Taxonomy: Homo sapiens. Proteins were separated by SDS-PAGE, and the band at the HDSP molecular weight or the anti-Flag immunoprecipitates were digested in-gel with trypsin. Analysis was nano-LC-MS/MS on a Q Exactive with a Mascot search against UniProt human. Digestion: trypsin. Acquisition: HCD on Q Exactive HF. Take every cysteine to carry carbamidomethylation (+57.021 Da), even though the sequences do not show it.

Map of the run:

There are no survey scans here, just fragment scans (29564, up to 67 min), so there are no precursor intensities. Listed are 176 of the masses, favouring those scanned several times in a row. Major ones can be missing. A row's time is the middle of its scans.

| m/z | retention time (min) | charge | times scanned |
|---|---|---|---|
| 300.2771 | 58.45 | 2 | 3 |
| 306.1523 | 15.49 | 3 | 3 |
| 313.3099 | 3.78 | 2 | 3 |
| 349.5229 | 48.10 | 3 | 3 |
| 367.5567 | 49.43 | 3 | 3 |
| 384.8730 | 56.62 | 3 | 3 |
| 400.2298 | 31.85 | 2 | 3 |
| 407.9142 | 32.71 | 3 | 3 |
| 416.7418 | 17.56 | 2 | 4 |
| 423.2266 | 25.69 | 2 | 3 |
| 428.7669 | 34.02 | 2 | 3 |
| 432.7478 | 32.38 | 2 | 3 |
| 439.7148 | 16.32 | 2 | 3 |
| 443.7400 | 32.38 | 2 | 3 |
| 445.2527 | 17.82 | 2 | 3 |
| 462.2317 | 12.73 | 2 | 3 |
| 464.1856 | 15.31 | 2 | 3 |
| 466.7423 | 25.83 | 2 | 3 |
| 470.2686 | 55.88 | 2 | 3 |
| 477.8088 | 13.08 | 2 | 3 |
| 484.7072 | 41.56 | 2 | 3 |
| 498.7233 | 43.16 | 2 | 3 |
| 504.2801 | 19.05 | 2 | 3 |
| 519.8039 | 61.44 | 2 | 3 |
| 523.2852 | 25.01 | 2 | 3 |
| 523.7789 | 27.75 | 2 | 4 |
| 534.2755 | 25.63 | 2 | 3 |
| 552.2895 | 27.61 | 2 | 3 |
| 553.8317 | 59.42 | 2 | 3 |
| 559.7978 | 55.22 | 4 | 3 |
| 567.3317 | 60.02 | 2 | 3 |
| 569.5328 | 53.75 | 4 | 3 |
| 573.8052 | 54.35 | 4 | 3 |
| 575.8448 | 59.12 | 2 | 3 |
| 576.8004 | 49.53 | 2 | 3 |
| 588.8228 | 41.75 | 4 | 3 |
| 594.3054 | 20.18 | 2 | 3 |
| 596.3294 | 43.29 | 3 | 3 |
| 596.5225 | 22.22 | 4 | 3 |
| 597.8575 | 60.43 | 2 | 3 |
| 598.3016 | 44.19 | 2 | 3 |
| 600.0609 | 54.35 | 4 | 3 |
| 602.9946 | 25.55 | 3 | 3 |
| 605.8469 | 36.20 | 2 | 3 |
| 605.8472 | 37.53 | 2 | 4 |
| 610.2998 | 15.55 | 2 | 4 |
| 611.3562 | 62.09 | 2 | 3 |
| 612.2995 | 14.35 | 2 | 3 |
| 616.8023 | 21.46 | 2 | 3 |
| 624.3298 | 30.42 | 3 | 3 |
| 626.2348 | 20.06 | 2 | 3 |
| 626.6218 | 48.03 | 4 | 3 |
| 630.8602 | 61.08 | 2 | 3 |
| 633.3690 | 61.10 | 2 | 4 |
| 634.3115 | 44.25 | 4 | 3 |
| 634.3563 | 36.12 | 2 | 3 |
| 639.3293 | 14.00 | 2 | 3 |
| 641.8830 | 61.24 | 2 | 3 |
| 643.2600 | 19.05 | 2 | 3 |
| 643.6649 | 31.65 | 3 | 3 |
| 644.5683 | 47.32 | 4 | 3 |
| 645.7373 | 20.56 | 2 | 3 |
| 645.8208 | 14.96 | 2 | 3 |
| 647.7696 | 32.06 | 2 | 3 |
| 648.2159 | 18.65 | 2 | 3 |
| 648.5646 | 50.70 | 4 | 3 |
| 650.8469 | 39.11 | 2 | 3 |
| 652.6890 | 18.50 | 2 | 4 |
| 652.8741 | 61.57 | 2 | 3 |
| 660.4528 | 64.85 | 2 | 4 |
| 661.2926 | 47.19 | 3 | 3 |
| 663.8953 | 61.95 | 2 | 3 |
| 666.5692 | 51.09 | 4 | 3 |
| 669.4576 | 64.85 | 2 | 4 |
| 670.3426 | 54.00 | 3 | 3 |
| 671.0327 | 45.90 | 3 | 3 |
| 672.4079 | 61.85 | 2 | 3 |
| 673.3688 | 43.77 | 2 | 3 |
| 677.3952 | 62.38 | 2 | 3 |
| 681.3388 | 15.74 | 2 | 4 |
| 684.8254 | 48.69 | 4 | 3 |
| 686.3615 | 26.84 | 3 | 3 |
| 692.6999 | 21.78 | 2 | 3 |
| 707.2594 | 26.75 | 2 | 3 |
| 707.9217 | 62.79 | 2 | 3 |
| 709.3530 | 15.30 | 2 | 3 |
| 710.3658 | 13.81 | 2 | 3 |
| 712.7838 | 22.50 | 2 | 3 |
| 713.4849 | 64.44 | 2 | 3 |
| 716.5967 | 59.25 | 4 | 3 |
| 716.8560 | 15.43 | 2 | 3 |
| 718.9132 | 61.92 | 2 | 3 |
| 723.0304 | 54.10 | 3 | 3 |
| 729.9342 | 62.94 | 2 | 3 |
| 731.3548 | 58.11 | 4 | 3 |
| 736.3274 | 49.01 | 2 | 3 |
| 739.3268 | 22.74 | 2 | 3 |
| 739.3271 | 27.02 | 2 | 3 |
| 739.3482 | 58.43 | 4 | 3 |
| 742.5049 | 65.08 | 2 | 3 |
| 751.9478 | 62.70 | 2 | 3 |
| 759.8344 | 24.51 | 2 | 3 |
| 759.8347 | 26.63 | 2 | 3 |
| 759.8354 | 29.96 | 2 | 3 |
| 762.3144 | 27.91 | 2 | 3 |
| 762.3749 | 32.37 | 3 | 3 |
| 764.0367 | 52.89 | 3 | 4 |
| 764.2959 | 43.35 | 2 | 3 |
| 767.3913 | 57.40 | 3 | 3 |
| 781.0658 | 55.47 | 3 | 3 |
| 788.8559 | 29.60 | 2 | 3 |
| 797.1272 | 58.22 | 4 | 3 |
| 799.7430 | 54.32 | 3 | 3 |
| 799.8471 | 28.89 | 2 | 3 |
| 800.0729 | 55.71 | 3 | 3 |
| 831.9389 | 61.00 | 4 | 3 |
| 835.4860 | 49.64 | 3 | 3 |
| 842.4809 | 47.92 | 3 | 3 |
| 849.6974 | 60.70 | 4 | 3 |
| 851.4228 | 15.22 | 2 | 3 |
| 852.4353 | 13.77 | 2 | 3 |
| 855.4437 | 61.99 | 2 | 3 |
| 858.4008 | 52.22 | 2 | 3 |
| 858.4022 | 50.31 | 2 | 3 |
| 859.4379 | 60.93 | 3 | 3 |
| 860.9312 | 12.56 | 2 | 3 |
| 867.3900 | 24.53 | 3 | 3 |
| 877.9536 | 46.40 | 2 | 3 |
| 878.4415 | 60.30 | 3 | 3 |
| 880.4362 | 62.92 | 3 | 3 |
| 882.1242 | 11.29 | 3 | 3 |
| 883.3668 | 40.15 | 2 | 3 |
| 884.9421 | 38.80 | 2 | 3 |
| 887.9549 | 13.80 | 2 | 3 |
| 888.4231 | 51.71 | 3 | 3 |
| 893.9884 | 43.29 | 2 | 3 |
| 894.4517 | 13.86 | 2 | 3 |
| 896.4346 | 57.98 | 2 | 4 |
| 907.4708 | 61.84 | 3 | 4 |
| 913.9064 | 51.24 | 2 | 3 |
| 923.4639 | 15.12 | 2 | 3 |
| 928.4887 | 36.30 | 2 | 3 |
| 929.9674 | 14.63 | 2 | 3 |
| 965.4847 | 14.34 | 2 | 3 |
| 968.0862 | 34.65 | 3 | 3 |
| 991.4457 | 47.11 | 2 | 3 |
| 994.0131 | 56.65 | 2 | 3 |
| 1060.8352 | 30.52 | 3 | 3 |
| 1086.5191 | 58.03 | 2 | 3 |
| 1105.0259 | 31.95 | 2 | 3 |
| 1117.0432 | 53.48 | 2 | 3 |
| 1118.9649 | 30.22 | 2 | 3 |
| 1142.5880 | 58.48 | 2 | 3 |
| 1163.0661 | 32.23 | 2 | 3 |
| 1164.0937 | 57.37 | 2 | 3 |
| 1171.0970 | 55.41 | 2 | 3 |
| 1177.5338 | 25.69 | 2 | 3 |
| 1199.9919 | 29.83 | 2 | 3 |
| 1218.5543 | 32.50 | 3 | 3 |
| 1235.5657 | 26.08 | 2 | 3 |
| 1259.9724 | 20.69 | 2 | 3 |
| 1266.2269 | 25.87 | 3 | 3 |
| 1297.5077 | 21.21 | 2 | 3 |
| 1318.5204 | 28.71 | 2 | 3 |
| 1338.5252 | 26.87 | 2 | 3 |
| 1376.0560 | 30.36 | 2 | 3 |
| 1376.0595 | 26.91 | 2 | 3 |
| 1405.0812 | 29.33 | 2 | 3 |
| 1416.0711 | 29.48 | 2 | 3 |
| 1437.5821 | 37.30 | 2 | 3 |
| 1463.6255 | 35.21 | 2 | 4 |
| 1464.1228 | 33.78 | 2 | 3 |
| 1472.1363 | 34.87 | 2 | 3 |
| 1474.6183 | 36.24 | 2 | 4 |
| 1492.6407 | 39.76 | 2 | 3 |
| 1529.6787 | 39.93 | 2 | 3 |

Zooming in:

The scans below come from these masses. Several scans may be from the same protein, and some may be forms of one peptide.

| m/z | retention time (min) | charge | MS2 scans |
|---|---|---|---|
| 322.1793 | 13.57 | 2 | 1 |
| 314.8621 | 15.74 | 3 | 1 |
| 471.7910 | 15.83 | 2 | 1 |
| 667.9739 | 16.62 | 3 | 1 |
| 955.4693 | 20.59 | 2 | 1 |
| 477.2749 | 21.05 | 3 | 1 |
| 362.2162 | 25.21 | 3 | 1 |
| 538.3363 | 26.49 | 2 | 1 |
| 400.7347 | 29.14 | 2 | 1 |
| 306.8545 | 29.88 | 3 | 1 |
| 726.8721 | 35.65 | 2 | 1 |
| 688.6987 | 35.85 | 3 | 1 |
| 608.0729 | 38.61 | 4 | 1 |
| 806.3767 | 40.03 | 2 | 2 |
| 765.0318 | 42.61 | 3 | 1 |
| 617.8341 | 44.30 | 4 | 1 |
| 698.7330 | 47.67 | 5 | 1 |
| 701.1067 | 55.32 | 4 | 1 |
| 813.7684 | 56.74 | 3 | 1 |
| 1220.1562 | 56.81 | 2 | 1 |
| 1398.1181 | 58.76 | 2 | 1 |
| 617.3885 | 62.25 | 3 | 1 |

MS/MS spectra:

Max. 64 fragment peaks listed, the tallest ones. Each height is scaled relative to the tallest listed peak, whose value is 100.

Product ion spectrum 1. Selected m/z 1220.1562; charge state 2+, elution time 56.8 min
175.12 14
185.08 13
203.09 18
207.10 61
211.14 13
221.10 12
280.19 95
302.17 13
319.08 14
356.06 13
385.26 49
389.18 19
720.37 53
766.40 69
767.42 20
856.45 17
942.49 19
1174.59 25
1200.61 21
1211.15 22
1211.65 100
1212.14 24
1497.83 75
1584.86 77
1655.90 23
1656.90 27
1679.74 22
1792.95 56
ID: VTGNFKHASPILPITEFSDIPR (prob. 0.90)
Protein: Lamina-associated polypeptide 2, isoforms beta/gamma (TMPO, P42167)
Assigned peaks:
175.12 14 y1
185.08 13 ?
203.09 18 ?
207.10 61 ?
211.14 13 internal PI
221.10 12 ?
280.19 95 ?
302.17 13 ?
319.08 14 ?
356.06 13 ?
385.26 49 y3
389.18 19 ?
720.37 53 ?
766.40 69 b7-H2O
767.42 20 ?
856.45 17 ?
942.49 19 b9
1174.59 25 ?
1200.61 21 ?
1211.15 22 precursor-H2O++
1211.65 100 precursor-NH3++
1212.14 24 ?
1497.83 75 y13
1584.86 77 y14
1655.90 23 y15
1656.90 27 y15 isotope
1679.74 22 ?
1792.95 56 y16

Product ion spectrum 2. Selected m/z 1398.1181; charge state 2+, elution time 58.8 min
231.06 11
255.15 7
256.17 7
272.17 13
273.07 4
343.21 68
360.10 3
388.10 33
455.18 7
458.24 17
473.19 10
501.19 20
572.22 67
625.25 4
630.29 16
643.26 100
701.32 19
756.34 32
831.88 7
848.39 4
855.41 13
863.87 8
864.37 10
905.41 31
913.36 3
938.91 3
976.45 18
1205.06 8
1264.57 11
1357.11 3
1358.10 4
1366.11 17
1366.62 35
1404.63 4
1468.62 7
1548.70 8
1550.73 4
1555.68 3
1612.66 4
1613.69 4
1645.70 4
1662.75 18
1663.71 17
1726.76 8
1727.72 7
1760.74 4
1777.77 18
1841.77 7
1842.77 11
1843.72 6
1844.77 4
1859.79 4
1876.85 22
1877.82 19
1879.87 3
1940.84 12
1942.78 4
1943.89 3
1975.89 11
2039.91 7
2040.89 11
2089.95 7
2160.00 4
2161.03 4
ID: (+42.01)-DDDIAALVVDNGSGM(+15.99)CKAGFAGDDAPR (prob. 0.99)
Protein: Actin, cytoplasmic 1 (ACTB, P60709)
Assigned peaks:
231.06 11 internal DD
255.15 7 y2-NH3
256.17 7 internal IAA
272.17 13 y2
273.07 4 b2
343.21 68 y3
360.10 3 a3
388.10 33 b3
455.18 7 ?
458.24 17 y4
473.19 10 a4
501.19 20 b4
572.22 67 b5
625.25 4 b6-H2O
630.29 16 y6
643.26 100 b6
701.32 19 y7
756.34 32 b7
831.88 7 ?
848.39 4 y8
855.41 13 b8
863.87 8 y17++
864.37 10 y17++ isotope
905.41 31 y9
913.36 3 ?
938.91 3 ?
976.45 18 y10
1205.06 8 ?
1264.57 11 y12
1357.11 3 ?
1358.10 4 ?
1366.11 17 precursor-CH4SO++
1366.62 35 b14-H2O
1404.63 4 y14-CH4SO
1468.62 7 y14
1548.70 8 y16-CH4SO
1550.73 4 ?
1555.68 3 y15
1612.66 4 y16
1613.69 4 ?
1645.70 4 ?
1662.75 18 ?
1663.71 17 ?
1726.76 8 ?
1727.72 7 ?
1760.74 4 ?
1777.77 18 y18-CH4SO
1841.77 7 y18
1842.77 11 y18 isotope
1843.72 6 ?
1844.77 4 ?
1859.79 4 ?
1876.85 22 ?
1877.82 19 ?
1879.87 3 ?
1940.84 12 y19
1942.78 4 ?
1943.89 3 ?
1975.89 11 y20-CH4SO
2039.91 7 y20
2040.89 11 ?
2089.95 7 ?
2160.00 4 ?
2161.03 4 ?

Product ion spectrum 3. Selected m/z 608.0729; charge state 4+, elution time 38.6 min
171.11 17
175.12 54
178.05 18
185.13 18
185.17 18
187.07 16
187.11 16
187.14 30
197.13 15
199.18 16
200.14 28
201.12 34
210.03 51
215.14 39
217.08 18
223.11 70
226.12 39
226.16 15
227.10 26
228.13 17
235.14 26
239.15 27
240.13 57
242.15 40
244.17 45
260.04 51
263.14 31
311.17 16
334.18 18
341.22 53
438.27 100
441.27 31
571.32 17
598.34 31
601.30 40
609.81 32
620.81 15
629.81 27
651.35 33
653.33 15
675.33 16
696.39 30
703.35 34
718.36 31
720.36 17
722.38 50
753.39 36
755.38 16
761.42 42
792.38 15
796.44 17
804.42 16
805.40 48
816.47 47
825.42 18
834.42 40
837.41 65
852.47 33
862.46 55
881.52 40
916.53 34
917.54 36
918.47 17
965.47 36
ID: unassigned

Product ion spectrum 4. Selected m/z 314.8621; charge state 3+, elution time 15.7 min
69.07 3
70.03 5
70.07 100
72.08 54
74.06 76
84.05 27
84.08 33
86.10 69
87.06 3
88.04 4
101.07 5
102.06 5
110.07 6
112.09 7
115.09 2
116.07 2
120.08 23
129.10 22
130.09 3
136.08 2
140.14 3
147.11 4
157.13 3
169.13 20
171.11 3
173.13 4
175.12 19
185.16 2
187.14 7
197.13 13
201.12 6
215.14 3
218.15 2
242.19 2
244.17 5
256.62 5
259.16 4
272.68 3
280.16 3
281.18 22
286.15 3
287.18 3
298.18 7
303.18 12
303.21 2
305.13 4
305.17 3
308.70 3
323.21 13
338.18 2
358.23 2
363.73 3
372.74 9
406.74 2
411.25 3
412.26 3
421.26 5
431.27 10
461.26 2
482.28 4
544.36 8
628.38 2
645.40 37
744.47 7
ID: TPVTLKQR (prob. 0.99)
Protein: Lamina-associated polypeptide 2, isoforms beta/gamma (TMPO, P42167)
Assigned peaks:
69.07 3 ?
70.03 5 ?
70.07 100 imm. P
72.08 54 imm. V
74.06 76 a1
84.05 27 imm. Q-NH3
84.08 33 imm. K-NH3
86.10 69 imm. L/I
87.06 3 ?
88.04 4 ?
101.07 5 imm. Q
102.06 5 ?
110.07 6 ?
112.09 7 imm. R-NH3
115.09 2 ?
116.07 2 ?
120.08 23 ?
129.10 22 ?
130.09 3 ?
136.08 2 ?
140.14 3 ?
147.11 4 ?
157.13 3 ?
169.13 20 internal PV-CO
171.11 3 a2
173.13 4 internal VT-CO
175.12 19 y1
185.16 2 ?
187.14 7 internal TL-CO
197.13 13 internal PV
201.12 6 internal VT
215.14 3 internal TL
218.15 2 ?
242.19 2 internal LK
244.17 5 ?
256.62 5 ?
259.16 4 ?
272.68 3 y4++
280.16 3 b3-H2O
281.18 22 y7+++
286.15 3 y2-NH3
287.18 3 ?
298.18 7 b3
303.18 12 y2
303.21 2 ?
305.13 4 ?
305.17 3 ?
308.70 3 ?
323.21 13 y5++
338.18 2 ?
358.23 2 ?
363.73 3 y6-H2O++
372.74 9 y6++
406.74 2 ?
411.25 3 ?
412.26 3 y7-H2O++
421.26 5 y7++
431.27 10 y3
461.26 2 ?
482.28 4 ?
544.36 8 y4
628.38 2 y5-NH3
645.40 37 y5
744.47 7 y6

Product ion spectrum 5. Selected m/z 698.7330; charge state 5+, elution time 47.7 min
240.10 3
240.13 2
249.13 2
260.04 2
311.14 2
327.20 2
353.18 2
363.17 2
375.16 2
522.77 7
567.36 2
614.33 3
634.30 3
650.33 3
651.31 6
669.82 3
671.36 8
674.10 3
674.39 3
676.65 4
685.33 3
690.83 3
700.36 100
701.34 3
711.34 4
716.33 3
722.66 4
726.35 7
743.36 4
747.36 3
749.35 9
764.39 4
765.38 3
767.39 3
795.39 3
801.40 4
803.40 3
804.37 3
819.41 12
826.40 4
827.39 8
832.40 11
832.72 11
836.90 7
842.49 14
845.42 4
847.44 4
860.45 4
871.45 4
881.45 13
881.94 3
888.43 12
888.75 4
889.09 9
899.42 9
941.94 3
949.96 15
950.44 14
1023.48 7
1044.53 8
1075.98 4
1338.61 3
ID: unassigned

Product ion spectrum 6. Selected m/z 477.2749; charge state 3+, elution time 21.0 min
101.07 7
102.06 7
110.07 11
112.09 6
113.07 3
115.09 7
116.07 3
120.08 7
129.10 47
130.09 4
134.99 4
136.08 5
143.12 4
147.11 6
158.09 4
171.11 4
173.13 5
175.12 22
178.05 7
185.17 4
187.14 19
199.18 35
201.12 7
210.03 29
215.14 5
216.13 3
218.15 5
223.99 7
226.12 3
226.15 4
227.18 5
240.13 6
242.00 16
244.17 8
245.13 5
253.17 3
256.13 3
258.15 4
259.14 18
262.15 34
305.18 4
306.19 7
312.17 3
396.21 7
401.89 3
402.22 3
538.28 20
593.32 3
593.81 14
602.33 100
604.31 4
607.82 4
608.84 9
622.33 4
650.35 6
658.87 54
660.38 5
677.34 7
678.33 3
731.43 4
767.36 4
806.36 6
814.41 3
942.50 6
ID: LLKLREQGTESR (prob. 0.99)
Protein: Lamina-associated polypeptide 2, isoforms beta/gamma (TMPO, P42167)
Assigned peaks:
101.07 7 imm. Q
102.06 7 imm. E
110.07 11 ?
112.09 6 imm. R-NH3
113.07 3 ?
115.09 7 ?
116.07 3 ?
120.08 7 ?
129.10 47 ?
130.09 4 ?
134.99 4 ?
136.08 5 ?
143.12 4 ?
147.11 6 ?
158.09 4 y1-NH3
171.11 4 ?
173.13 5 ?
175.12 22 y1
178.05 7 ?
185.17 4 ?
187.14 19 ?
199.18 35 a2
201.12 7 ?
210.03 29 ?
215.14 5 ?
216.13 3 ?
218.15 5 ?
223.99 7 ?
226.12 3 ?
226.15 4 ?
227.18 5 b2
240.13 6 ?
242.00 16 ?
244.17 8 ?
245.13 5 y2-NH3
253.17 3 ?
256.13 3 ?
258.15 4 ?
259.14 18 ?
262.15 34 y2
305.18 4 ?
306.19 7 ?
312.17 3 ?
396.21 7 ?
401.89 3 y10+++
402.22 3 ?
538.28 20 y9++
593.32 3 y10-H2O++
593.81 14 y10-NH3++
602.33 100 y10++
604.31 4 ?
607.82 4 ?
608.84 9 ?
622.33 4 ?
650.35 6 y11-NH3++
658.87 54 y11++
660.38 5 ?
677.34 7 ?
678.33 3 ?
731.43 4 ?
767.36 4 ?
806.36 6 ?
814.41 3 ?
942.50 6 ?

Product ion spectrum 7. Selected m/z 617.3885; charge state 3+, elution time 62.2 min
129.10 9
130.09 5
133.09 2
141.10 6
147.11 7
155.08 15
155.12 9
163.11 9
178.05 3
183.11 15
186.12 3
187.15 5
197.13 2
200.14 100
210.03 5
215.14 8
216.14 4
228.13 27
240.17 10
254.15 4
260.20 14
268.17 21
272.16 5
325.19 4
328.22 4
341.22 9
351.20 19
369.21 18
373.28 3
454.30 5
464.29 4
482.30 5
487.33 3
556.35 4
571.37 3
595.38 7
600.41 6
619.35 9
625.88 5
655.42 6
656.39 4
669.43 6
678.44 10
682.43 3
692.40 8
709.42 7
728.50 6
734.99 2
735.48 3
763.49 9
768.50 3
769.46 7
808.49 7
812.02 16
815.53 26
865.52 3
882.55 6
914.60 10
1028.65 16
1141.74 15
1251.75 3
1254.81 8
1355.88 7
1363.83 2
ID: NIPGITLLNVSKLNILK (prob. 0.99)
Protein: Large ribosomal subunit protein uL4 (RPL4, P36578)
Assigned peaks:
129.10 9 y1-H2O
130.09 5 y1-NH3
133.09 2 ?
141.10 6 ?
147.11 7 y1
155.08 15 internal PG
155.12 9 ?
163.11 9 ?
178.05 3 ?
183.11 15 ?
186.12 3 ?
187.15 5 y3++
197.13 2 internal IT-H2O
200.14 100 a2
210.03 5 ?
215.14 8 internal IT
216.14 4 internal SK
228.13 27 b2
240.17 10 ?
254.15 4 internal GIT-H2O
260.20 14 y2
268.17 21 internal IPG
272.16 5 internal GIT
325.19 4 b3
328.22 4 internal ITL
341.22 9 internal LLN
351.20 19 ?
369.21 18 internal PGIT
373.28 3 y3
454.30 5 internal LNIL
464.29 4 ?
482.30 5 internal PGITL
487.33 3 y4
556.35 4 ?
571.37 3 y10++
595.38 7 internal PGITLL
600.41 6 y5
619.35 9 ?
625.88 5 b12++
655.42 6 ?
656.39 4 ?
669.43 6 y12-H2O++
678.44 10 y12++
682.43 3 b13++
692.40 8 b7-NH3
709.42 7 b7
728.50 6 y6
734.99 2 y13++
735.48 3 ?
763.49 9 y14++
768.50 3 ?
769.46 7 ?
808.49 7 ?
812.02 16 y15++
815.53 26 y7
865.52 3 ?
882.55 6 ?
914.60 10 y8
1028.65 16 y9
1141.74 15 y10
1251.75 3 ?
1254.81 8 y11
1355.88 7 y12
1363.83 2 b13

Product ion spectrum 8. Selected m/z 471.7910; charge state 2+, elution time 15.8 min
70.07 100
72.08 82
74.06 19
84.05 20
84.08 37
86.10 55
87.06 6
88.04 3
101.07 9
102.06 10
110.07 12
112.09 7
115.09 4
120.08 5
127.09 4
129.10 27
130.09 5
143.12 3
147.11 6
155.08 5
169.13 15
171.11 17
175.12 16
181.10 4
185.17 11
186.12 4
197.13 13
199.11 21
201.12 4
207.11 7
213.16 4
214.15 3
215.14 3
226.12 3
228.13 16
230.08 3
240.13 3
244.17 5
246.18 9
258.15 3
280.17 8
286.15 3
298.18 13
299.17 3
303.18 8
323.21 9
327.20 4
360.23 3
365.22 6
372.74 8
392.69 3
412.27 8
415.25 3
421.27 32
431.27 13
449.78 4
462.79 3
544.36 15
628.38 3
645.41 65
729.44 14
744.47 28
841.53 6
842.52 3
The same neutral mass as scan 4, at another charge and at about the same time. The peaks in common include scan 4's y2, y3, y4, y5, y5++, y6, y6++ and y7++.
ID: TPVTLKQR (prob. 0.99)
Protein: Lamina-associated polypeptide 2, isoforms beta/gamma (TMPO, P42167)
Assigned peaks:
70.07 100 imm. P
72.08 82 imm. V
74.06 19 a1
84.05 20 imm. Q-NH3
84.08 37 imm. K-NH3
86.10 55 imm. L/I
87.06 6 ?
88.04 3 ?
101.07 9 imm. Q
102.06 10 ?
110.07 12 ?
112.09 7 imm. R-NH3
115.09 4 ?
120.08 5 ?
127.09 4 ?
129.10 27 ?
130.09 5 ?
143.12 3 ?
147.11 6 ?
155.08 5 ?
169.13 15 internal PV-CO
171.11 17 a2
175.12 16 y1
181.10 4 b2-H2O
185.17 11 ?
186.12 4 ?
197.13 13 internal PV
199.11 21 b2
201.12 4 internal VT
207.11 7 ?
213.16 4 ?
214.15 3 ?
215.14 3 internal TL
226.12 3 ?
228.13 16 ?
230.08 3 ?
240.13 3 ?
244.17 5 ?
246.18 9 ?
258.15 3 ?
280.17 8 b3-H2O
286.15 3 y2-NH3
298.18 13 b3
299.17 3 ?
303.18 8 y2
323.21 9 y5++
327.20 4 ?
360.23 3 ?
365.22 6 ?
372.74 8 y6++
392.69 3 ?
412.27 8 y7-H2O++
415.25 3 ?
421.27 32 y7++
431.27 13 y3
449.78 4 ?
462.79 3 precursor-H2O++
544.36 15 y4
628.38 3 y5-NH3
645.41 65 y5
729.44 14 ?
744.47 28 y6
841.53 6 y7
842.52 3 ?

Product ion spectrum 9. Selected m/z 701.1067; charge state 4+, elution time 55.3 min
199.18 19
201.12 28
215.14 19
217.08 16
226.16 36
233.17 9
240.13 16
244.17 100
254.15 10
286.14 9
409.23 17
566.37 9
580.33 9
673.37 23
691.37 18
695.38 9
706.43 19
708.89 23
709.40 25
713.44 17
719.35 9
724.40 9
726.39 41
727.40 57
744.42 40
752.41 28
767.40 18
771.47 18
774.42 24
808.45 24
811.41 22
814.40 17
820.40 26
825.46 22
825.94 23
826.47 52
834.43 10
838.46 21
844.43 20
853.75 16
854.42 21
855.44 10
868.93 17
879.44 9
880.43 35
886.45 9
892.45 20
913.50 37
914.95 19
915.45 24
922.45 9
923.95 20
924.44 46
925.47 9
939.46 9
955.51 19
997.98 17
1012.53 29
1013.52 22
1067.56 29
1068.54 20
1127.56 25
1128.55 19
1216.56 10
ID: GAAGRPLELSDFRMEESFSSKYVPK (prob. 0.90)
Protein: Lamina-associated polypeptide 2, isoforms beta/gamma (TMPO, P42167)
Assigned peaks:
199.18 19 ?
201.12 28 ?
215.14 19 ?
217.08 16 ?
226.16 36 y2-H2O
233.17 9 ?
240.13 16 ?
244.17 100 y2
254.15 10 ?
286.14 9 ?
409.23 17 ?
566.37 9 ?
580.33 9 ?
673.37 23 ?
691.37 18 ?
695.38 9 ?
706.43 19 ?
708.89 23 ?
709.40 25 ?
713.44 17 ?
719.35 9 ?
724.40 9 ?
726.39 41 ?
727.40 57 ?
744.42 40 ?
752.41 28 b8
767.40 18 ?
771.47 18 ?
774.42 24 ?
808.45 24 y7
811.41 22 ?
814.40 17 ?
820.40 26 b22+++
825.46 22 ?
825.94 23 ?
826.47 52 ?
834.43 10 ?
838.46 21 ?
844.43 20 ?
853.75 16 ?
854.42 21 ?
855.44 10 ?
868.93 17 ?
879.44 9 ?
880.43 35 b16++
886.45 9 ?
892.45 20 ?
913.50 37 ?
914.95 19 b17-H2O++
915.45 24 y24+++
922.45 9 ?
923.95 20 b17++
924.44 46 ?
925.47 9 ?
939.46 9 ?
955.51 19 y8
997.98 17 ?
1012.53 29 ?
1013.52 22 ?
1067.56 29 b11
1068.54 20 ?
1127.56 25 ?
1128.55 19 ?
1216.56 10 ?

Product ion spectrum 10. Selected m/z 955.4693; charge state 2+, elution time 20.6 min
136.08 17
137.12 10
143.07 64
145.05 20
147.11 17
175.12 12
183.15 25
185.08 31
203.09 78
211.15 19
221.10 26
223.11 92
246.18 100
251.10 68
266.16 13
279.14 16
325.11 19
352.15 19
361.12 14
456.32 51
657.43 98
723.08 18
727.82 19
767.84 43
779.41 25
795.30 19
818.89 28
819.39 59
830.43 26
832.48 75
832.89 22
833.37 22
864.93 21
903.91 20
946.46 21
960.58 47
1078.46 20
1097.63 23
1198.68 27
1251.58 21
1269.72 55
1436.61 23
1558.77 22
ID: SYTCEATHKTSTSPIVK (prob. 0.99)
Assigned peaks:
136.08 17 imm. Y
137.12 10 ?
143.07 64 ?
145.05 20 ?
147.11 17 y1
175.12 12 ?
183.15 25 internal PI-CO
185.08 31 ?
203.09 78 ?
211.15 19 internal PI
221.10 26 ?
223.11 92 a2
246.18 100 y2
251.10 68 b2
266.16 13 internal HK
279.14 16 ?
325.11 19 ?
352.15 19 b3
361.12 14 internal CEA
456.32 51 y4
657.43 98 ?
723.08 18 ?
727.82 19 b13++
767.84 43 ?
779.41 25 ?
795.30 19 b7-H2O
818.89 28 ?
819.39 59 ?
830.43 26 y15++
832.48 75 y8
832.89 22 b15++
833.37 22 ?
864.93 21 ?
903.91 20 ?
946.46 21 precursor-H2O++
960.58 47 y9
1078.46 20 b9
1097.63 23 y10
1198.68 27 y11
1251.58 21 ?
1269.72 55 y12
1436.61 23 b13-H2O
1558.77 22 ?

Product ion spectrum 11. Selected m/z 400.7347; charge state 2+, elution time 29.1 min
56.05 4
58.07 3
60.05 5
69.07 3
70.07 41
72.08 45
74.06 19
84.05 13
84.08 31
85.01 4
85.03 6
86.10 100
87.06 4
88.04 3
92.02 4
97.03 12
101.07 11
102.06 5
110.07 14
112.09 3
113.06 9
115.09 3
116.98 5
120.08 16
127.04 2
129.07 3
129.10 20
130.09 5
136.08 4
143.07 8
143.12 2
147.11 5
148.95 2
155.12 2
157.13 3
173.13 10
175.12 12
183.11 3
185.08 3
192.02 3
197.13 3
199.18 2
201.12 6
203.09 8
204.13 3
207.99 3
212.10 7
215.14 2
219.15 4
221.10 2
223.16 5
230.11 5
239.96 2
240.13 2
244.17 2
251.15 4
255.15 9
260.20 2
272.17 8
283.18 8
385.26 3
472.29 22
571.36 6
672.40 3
ID: no confident match

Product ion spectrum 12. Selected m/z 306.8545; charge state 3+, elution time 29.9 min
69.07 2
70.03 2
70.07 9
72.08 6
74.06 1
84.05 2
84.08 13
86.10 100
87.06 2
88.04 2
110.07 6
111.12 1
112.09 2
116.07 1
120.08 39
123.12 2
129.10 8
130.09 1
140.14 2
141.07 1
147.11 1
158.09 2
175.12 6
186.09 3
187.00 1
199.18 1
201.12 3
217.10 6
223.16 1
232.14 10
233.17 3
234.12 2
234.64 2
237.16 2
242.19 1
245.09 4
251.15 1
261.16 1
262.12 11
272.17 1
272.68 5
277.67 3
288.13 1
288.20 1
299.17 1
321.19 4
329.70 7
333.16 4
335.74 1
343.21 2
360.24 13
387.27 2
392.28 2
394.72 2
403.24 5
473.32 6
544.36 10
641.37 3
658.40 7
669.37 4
ID: LFNALKGR (prob. 0.95)
Protein: Alpha-globin transcription factor CP2 (TFCP2, Q12800) (or a close relative)
Assigned peaks:
69.07 2 ?
70.03 2 ?
70.07 9 ?
72.08 6 ?
74.06 1 ?
84.05 2 ?
84.08 13 imm. K-NH3
86.10 100 imm. L/I
87.06 2 imm. N
88.04 2 ?
110.07 6 ?
111.12 1 ?
112.09 2 imm. R-NH3
116.07 1 ?
120.08 39 imm. F
123.12 2 ?
129.10 8 ?
130.09 1 ?
140.14 2 ?
141.07 1 ?
147.11 1 ?
158.09 2 y1-NH3
175.12 6 y1
186.09 3 internal NA
187.00 1 ?
199.18 1 ?
201.12 3 ?
217.10 6 ?
223.16 1 ?
232.14 10 y2
233.17 3 a2
234.12 2 internal FN-CO
234.64 2 ?
237.16 2 y4++
242.19 1 internal LK
245.09 4 ?
251.15 1 ?
261.16 1 b2
262.12 11 internal FN
272.17 1 ?
272.68 5 y5++
277.67 3 ?
288.13 1 ?
288.20 1 ?
299.17 1 internal NAL
321.19 4 y6-NH3++
329.70 7 y6++
333.16 4 internal FNA
335.74 1 ?
343.21 2 y3-NH3
360.24 13 y3
387.27 2 ?
392.28 2 ?
394.72 2 y7-NH3++
403.24 5 y7++
473.32 6 y4
544.36 10 y5
641.37 3 y6-NH3
658.40 7 y6
669.37 4 ?

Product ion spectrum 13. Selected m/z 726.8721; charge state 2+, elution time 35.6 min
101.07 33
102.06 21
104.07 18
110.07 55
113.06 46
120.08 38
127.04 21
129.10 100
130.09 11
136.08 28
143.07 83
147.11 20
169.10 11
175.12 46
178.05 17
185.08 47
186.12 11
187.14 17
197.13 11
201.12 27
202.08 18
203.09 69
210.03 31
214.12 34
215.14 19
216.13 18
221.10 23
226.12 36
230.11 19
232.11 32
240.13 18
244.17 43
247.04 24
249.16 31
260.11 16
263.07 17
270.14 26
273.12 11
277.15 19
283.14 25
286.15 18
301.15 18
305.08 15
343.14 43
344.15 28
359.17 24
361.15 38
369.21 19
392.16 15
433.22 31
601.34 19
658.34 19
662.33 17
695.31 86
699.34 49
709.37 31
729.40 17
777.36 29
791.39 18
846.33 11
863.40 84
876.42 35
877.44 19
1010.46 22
ID: no peptide assigned

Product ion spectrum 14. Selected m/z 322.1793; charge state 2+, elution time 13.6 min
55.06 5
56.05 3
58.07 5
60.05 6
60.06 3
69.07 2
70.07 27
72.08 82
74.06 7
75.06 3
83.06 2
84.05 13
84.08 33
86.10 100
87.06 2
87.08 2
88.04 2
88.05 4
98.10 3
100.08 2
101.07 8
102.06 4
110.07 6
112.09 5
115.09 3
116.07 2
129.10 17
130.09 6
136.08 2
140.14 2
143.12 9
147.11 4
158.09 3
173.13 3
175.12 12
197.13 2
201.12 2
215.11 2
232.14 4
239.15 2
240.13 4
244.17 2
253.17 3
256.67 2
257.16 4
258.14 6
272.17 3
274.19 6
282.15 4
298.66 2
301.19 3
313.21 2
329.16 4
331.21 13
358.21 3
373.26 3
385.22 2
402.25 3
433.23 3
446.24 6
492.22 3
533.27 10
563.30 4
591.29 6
ID: none found

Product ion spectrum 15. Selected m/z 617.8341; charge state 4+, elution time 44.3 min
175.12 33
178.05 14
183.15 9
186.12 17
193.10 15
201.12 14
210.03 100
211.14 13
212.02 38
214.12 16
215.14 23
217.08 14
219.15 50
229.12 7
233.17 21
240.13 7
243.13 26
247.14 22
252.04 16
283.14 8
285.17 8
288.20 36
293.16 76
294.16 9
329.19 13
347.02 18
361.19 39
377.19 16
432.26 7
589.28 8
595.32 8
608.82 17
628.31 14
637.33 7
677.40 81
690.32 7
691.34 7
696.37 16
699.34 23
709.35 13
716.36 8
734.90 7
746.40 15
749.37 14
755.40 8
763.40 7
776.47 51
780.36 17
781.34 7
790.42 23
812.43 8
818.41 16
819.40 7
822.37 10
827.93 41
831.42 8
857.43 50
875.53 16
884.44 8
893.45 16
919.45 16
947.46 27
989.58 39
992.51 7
ID: unidentified

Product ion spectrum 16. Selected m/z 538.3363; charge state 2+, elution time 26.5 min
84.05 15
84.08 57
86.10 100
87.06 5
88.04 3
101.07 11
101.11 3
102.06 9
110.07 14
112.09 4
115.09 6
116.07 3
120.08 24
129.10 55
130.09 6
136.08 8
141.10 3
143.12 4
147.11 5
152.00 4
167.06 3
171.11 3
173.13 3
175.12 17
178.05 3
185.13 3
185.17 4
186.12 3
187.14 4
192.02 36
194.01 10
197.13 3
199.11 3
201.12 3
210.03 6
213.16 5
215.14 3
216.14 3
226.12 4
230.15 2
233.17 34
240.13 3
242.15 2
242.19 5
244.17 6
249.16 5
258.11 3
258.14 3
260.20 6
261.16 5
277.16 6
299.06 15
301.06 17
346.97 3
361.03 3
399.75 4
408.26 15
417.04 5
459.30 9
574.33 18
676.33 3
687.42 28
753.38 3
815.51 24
ID: FIKIDGKVR (prob. 0.70); FLKIDGKVR (prob. 0.25)
Protein: Small ribosomal subunit protein eS4, X isoform (RPS4X, P62701) (or a close relative)
Assigned peaks (first sequence):
84.05 15 ?
84.08 57 imm. K-NH3
86.10 100 imm. L/I
87.06 5 ?
88.04 3 imm. D
101.07 11 ?
101.11 3 imm. K
102.06 9 ?
110.07 14 ?
112.09 4 imm. R-NH3
115.09 6 ?
116.07 3 ?
120.08 24 imm. F
129.10 55 ?
130.09 6 ?
136.08 8 ?
141.10 3 ?
143.12 4 ?
147.11 5 ?
152.00 4 ?
167.06 3 ?
171.11 3 ?
173.13 3 ?
175.12 17 y1
178.05 3 ?
185.13 3 ?
185.17 4 ?
186.12 3 internal GK
187.14 4 ?
192.02 36 ?
194.01 10 ?
197.13 3 ?
199.11 3 ?
201.12 3 ?
210.03 6 ?
213.16 5 ?
215.14 3 ?
216.14 3 ?
226.12 4 ?
230.15 2 ?
233.17 34 a2
240.13 3 ?
242.15 2 ?
242.19 5 internal IK
244.17 6 ?
249.16 5 ?
258.11 3 ?
258.14 3 ?
260.20 6 ?
261.16 5 b2
277.16 6 ?
299.06 15 ?
301.06 17 ?
346.97 3 ?
361.03 3 ?
399.75 4 y7-NH3++
408.26 15 y7++
417.04 5 ?
459.30 9 y4
574.33 18 y5
676.33 3 ?
687.42 28 y6
753.38 3 ?
815.51 24 y7

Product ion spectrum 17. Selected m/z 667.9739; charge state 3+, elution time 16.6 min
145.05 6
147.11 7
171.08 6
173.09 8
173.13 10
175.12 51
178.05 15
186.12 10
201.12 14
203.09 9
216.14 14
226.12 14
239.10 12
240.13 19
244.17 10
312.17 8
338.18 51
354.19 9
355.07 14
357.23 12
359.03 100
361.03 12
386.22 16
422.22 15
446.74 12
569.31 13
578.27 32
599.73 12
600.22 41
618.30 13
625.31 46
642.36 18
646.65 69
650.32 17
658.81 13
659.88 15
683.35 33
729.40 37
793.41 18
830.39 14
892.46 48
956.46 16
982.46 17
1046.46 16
ID: SIRPDNM(+15.99)SEYSKQM(+15.99)QR (prob. 0.99)
Protein: Histone deacetylase 1 (HDAC1, Q13547) (or a close relative)
Assigned peaks:
145.05 6 ?
147.11 7 ?
171.08 6 ?
173.09 8 ?
173.13 10 a2
175.12 51 y1
178.05 15 ?
186.12 10 ?
201.12 14 b2
203.09 9 ?
216.14 14 ?
226.12 14 ?
239.10 12 ?
240.13 19 ?
244.17 10 ?
312.17 8 ?
338.18 51 ?
354.19 9 ?
355.07 14 ?
357.23 12 b3
359.03 100 ?
361.03 12 ?
386.22 16 y3-CH4SO
422.22 15 ?
446.74 12 ?
569.31 13 b5
578.27 32 y4
599.73 12 ?
600.22 41 ?
618.30 13 ?
625.31 46 ?
642.36 18 ?
646.65 69 precursor-CH4SO+++
650.32 17 ?
658.81 13 ?
659.88 15 ?
683.35 33 b6
729.40 37 ?
793.41 18 y6
830.39 14 b7
892.46 48 y7-CH4SO
956.46 16 y7
982.46 17 b9-CH4SO
1046.46 16 b9

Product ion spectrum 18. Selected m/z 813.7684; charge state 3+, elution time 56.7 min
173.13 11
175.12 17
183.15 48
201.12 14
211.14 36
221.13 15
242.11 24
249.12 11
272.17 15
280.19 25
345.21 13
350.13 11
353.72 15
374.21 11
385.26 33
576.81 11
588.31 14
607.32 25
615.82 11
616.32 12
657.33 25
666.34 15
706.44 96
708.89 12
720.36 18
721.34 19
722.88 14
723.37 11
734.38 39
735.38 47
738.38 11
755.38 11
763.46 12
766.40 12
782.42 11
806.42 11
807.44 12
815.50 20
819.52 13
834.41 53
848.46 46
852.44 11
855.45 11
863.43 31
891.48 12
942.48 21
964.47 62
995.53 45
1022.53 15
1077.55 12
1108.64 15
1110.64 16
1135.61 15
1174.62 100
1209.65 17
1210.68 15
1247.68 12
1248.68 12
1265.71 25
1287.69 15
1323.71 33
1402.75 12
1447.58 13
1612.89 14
The same neutral mass as scan 1, in a different charge state and at about the same time. Recurring here: scan 1's b9, y1 and y3.
ID: VTGNFKHASPILPITEFSDIPR (prob. 0.99)
Protein: Lamina-associated polypeptide 2, isoforms beta/gamma (TMPO, P42167)
Assigned peaks:
173.13 11 a2
175.12 17 y1
183.15 48 ?
201.12 14 b2
211.14 36 ?
221.13 15 ?
242.11 24 ?
249.12 11 ?
272.17 15 y2
280.19 25 ?
345.21 13 ?
350.13 11 internal FSD
353.72 15 ?
374.21 11 ?
385.26 33 y3
576.81 11 b11++
588.31 14 ?
607.32 25 ?
615.82 11 ?
616.32 12 ?
657.33 25 ?
666.34 15 ?
706.44 96 ?
708.89 12 ?
720.36 18 ?
721.34 19 ?
722.88 14 ?
723.37 11 ?
734.38 39 y6
735.38 47 ?
738.38 11 ?
755.38 11 ?
763.46 12 ?
766.40 12 b7-H2O
782.42 11 ?
806.42 11 ?
807.44 12 ?
815.50 20 ?
819.52 13 ?
834.41 53 ?
848.46 46 ?
852.44 11 ?
855.45 11 b8
863.43 31 y7
891.48 12 ?
942.48 21 b9
964.47 62 y8
995.53 45 ?
1022.53 15 ?
1077.55 12 y9
1108.64 15 ?
1110.64 16 ?
1135.61 15 b11-NH3
1174.62 100 y10
1209.65 17 ?
1210.68 15 ?
1247.68 12 b12-H2O
1248.68 12 b12-NH3
1265.71 25 b12
1287.69 15 y11
1323.71 33 ?
1402.75 12 ?
1447.58 13 ?
1612.89 14 ?

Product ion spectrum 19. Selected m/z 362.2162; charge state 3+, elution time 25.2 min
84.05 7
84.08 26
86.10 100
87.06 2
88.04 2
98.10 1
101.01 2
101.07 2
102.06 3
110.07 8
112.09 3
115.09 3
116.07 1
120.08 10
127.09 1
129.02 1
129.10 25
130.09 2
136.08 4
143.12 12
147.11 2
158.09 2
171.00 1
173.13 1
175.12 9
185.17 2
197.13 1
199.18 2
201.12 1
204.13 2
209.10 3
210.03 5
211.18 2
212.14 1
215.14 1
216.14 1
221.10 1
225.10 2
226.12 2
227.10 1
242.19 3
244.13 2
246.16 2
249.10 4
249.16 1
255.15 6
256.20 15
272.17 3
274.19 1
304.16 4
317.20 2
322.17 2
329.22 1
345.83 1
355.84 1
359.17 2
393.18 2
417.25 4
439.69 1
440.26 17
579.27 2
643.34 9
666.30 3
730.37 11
ID: ILKSPEIQ(+0.98)R (prob. 0.70); something unlisted (prob. 0.30)
Protein: Large ribosomal subunit protein uL4 (RPL4, P36578), if the peptide is right
Assigned peaks:
84.05 7 imm. E-H2O
84.08 26 imm. K-NH3
86.10 100 imm. L/I
87.06 2 ?
88.04 2 ?
98.10 1 ?
101.01 2 ?
101.07 2 ?
102.06 3 imm. E
110.07 8 ?
112.09 3 imm. R-NH3
115.09 3 ?
116.07 1 ?
120.08 10 ?
127.09 1 ?
129.02 1 ?
129.10 25 ?
130.09 2 ?
136.08 4 ?
143.12 12 ?
147.11 2 ?
158.09 2 y1-NH3
171.00 1 ?
173.13 1 ?
175.12 9 y1
185.17 2 ?
197.13 1 ?
199.18 2 a2
201.12 1 ?
204.13 2 ?
209.10 3 ?
210.03 5 ?
211.18 2 ?
212.14 1 ?
215.14 1 ?
216.14 1 ?
221.10 1 ?
225.10 2 ?
226.12 2 ?
227.10 1 ?
242.19 3 ?
244.13 2 y6+++
246.16 2 ?
249.10 4 ?
249.16 1 ?
255.15 6 ?
256.20 15 ?
272.17 3 ?
274.19 1 ?
304.16 4 y2
317.20 2 ?
322.17 2 y5++
329.22 1 internal LKS
345.83 1 ?
355.84 1 ?
359.17 2 ?
393.18 2 ?
417.25 4 y3
439.69 1 ?
440.26 17 ?
579.27 2 ?
643.34 9 y5
666.30 3 ?
730.37 11 y6

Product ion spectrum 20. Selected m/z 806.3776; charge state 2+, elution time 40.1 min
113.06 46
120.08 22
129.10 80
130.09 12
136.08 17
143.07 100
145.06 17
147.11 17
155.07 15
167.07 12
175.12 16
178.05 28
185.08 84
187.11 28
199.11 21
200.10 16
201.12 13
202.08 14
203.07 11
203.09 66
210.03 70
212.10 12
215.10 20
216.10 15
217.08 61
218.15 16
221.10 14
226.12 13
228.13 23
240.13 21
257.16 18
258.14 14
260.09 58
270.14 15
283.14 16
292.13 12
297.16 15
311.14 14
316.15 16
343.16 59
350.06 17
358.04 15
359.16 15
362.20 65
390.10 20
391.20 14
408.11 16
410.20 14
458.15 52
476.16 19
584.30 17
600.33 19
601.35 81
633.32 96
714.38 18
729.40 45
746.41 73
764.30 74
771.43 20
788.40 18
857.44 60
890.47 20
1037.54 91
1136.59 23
ID: SGDSEVYQLGDVSQK (prob. 0.99)
Protein: Single-stranded DNA-binding protein, mitochondrial (SSBP1, Q04837)
Assigned peaks:
113.06 46 ?
120.08 22 ?
129.10 80 y1-H2O
130.09 12 y1-NH3
136.08 17 imm. Y
143.07 100 ?
145.06 17 b2
147.11 17 y1
155.07 15 ?
167.07 12 ?
175.12 16 ?
178.05 28 ?
185.08 84 ?
187.11 28 ?
199.11 21 ?
200.10 16 ?
201.12 13 ?
202.08 14 ?
203.07 11 ?
203.09 66 ?
210.03 70 ?
212.10 12 ?
215.10 20 ?
216.10 15 ?
217.08 61 ?
218.15 16 ?
221.10 14 ?
226.12 13 ?
228.13 23 ?
240.13 21 ?
257.16 18 y2-H2O
258.14 14 y2-NH3
260.09 58 b3
270.14 15 ?
283.14 16 ?
292.13 12 ?
297.16 15 ?
311.14 14 ?
316.15 16 internal SEV
343.16 59 ?
350.06 17 ?
358.04 15 ?
359.16 15 ?
362.20 65 y3
390.10 20 ?
391.20 14 internal VYQ
408.11 16 ?
410.20 14 ?
458.15 52 b5-H2O
476.16 19 b5
584.30 17 ?
600.33 19 ?
601.35 81 ?
633.32 96 y6
714.38 18 ?
729.40 45 ?
746.41 73 y7
764.30 74 ?
771.43 20 ?
788.40 18 ?
857.44 60 y8-NH3
890.47 20 ?
1037.54 91 y9
1136.59 23 y10

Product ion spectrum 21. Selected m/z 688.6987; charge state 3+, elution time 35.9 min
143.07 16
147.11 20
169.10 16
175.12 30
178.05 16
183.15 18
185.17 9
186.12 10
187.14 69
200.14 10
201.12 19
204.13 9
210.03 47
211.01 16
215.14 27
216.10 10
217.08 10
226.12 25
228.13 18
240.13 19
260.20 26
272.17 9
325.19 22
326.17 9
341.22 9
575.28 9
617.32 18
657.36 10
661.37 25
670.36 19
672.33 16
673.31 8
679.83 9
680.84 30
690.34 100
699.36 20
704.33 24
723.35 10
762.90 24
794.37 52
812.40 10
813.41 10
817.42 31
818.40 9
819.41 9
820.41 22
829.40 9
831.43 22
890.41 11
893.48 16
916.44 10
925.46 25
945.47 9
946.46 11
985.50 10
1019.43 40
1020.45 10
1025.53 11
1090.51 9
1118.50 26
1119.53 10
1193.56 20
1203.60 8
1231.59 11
ID: TLPLDKSINHQIESPSER (prob. 0.90)
Protein: LIM and calponin homology domains-containing protein 1 (LIMCH1, Q9UPQ0)
Assigned peaks:
143.07 16 ?
147.11 20 ?
169.10 16 ?
175.12 30 y1
178.05 16 ?
183.15 18 ?
185.17 9 ?
186.12 10 ?
187.14 69 a2
200.14 10 ?
201.12 19 ?
204.13 9 ?
210.03 47 ?
211.01 16 ?
215.14 27 b2
216.10 10 ?
217.08 10 ?
226.12 25 ?
228.13 18 ?
240.13 19 ?
260.20 26 ?
272.17 9 ?
325.19 22 ?
326.17 9 internal PLD
341.22 9 ?
575.28 9 y5
617.32 18 y16+++
657.36 10 ?
661.37 25 ?
670.36 19 ?
672.33 16 ?
673.31 8 ?
679.83 9 ?
680.84 30 ?
690.34 100 y12-NH3++
699.36 20 ?
704.33 24 y6
723.35 10 ?
762.90 24 y13++
794.37 52 ?
812.40 10 ?
813.41 10 ?
817.42 31 y7
818.40 9 ?
819.41 9 ?
820.41 22 y14++
829.40 9 ?
831.43 22 ?
890.41 11 ?
893.48 16 ?
916.44 10 ?
925.46 25 y16++
945.47 9 y8
946.46 11 ?
985.50 10 ?
1019.43 40 ?
1020.45 10 ?
1025.53 11 ?
1090.51 9 ?
1118.50 26 ?
1119.53 10 ?
1193.56 20 ?
1203.60 8 ?
1231.59 11 ?

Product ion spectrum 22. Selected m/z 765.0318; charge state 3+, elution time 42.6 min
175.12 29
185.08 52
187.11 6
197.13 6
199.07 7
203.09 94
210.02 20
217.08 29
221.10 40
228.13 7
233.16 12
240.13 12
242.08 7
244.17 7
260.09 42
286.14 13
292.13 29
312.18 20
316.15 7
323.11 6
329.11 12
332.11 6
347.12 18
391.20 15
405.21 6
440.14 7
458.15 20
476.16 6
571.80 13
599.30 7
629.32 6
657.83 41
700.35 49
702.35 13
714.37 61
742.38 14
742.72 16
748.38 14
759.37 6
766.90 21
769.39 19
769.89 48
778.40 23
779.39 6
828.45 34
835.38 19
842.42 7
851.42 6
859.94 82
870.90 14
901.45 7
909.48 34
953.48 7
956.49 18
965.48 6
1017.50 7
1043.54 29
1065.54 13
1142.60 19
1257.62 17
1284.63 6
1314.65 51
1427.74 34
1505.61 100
Compared with scan 20, this peptide measures about 681.33 Da heavier. The peaks in common include that scan's b3 and b5. Moved by the same mass: scan 20's y1 to 828.45 (y6 here), y3 to 1043.54 (y8 here), y6 to 1314.65 (y11 here), y7 to 1427.74 (y12 here).
ID: SGDSEVYQLGDVSQKTTWHR (prob. 0.99)
Protein: Single-stranded DNA-binding protein, mitochondrial (SSBP1, Q04837)
Assigned peaks:
175.12 29 y1
185.08 52 ?
187.11 6 internal VS
197.13 6 ?
199.07 7 internal SE-H2O
203.09 94 ?
210.02 20 ?
217.08 29 internal SE
221.10 40 ?
228.13 7 ?
233.16 12 ?
240.13 12 ?
242.08 7 b3-H2O
244.17 7 ?
260.09 42 b3
286.14 13 internal LGD
292.13 29 internal YQ
312.18 20 y2
316.15 7 internal SEV
323.11 6 ?
329.11 12 b4-H2O
332.11 6 internal DSE
347.12 18 b4
391.20 15 internal VYQ
405.21 6 internal YQL
440.14 7 ?
458.15 20 b5-H2O
476.16 6 b5
571.80 13 y9++
599.30 7 y4
629.32 6 y10++
657.83 41 y11++
700.35 49 y5
702.35 13 ?
714.37 61 y12++
742.38 14 ?
742.72 16 ?
748.38 14 ?
759.37 6 precursor-NH3+++
766.90 21 ?
769.39 19 y13-H2O++
769.89 48 y13-NH3++
778.40 23 y13++
779.39 6 ?
828.45 34 y6
835.38 19 ?
842.42 7 ?
851.42 6 y14-NH3++
859.94 82 y14++
870.90 14 ?
901.45 7 ?
909.48 34 y15++
953.48 7 ?
956.49 18 y7
965.48 6 y16-NH3++
1017.50 7 y17++
1043.54 29 y8
1065.54 13 ?
1142.60 19 y9
1257.62 17 y10
1284.63 6 ?
1314.65 51 y11
1427.74 34 y12
1505.61 100 ?

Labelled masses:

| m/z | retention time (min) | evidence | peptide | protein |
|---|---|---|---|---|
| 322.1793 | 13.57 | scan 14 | unassigned | - |
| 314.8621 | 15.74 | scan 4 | TPVTLKQR | TMPO |
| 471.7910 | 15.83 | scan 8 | TPVTLKQR | TMPO |
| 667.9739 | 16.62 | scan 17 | SIRPDNM(+15.99)SEYSKQM(+15.99)QR | HDAC1 (or a close relative) |
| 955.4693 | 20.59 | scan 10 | SYTCEATHKTSTSPIVK | - |
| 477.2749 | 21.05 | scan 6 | LLKLREQGTESR | TMPO |
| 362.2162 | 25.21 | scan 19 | ILKSPEIQ(+0.98)R (uncertain) | RPL4, if the peptide is right |
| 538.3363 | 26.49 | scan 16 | FIKIDGKVR (I or L uncertain) | RPS4X (or a close relative) |
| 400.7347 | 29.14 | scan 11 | unassigned | - |
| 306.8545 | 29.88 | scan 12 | LFNALKGR | TFCP2 (or a close relative) |
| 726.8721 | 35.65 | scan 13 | unassigned | - |
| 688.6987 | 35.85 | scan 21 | TLPLDKSINHQIESPSER | LIMCH1 |
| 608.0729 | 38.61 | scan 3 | unassigned | - |
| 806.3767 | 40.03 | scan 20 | SGDSEVYQLGDVSQK | SSBP1 |
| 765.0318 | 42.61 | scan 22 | SGDSEVYQLGDVSQKTTWHR | SSBP1 |
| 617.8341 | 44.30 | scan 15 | unassigned | - |
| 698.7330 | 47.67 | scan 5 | unassigned | - |
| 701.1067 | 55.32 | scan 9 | GAAGRPLELSDFRMEESFSSKYVPK | TMPO |
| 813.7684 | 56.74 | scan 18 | VTGNFKHASPILPITEFSDIPR | TMPO |
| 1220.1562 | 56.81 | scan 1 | VTGNFKHASPILPITEFSDIPR | TMPO |
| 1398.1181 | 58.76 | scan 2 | (+42.01)-DDDIAALVVDNGSGM(+15.99)CKAGFAGDDAPR | ACTB |
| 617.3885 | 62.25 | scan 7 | NIPGITLLNVSKLNILK | RPL4 |

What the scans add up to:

- Scans 1, 4, 6, 8, 9 and 18: 4 peptides of Lamina-associated polypeptide 2, isoforms beta/gamma (TMPO, P42167). These scans cover residues 146-157, 208-215, 298-319 and 369-393 of its 454 residues.
- Scans 20 and 22: 2 peptides of Single-stranded DNA-binding protein, mitochondrial (SSBP1, Q04837). These scans cover residues 67-86 of its 148 residues.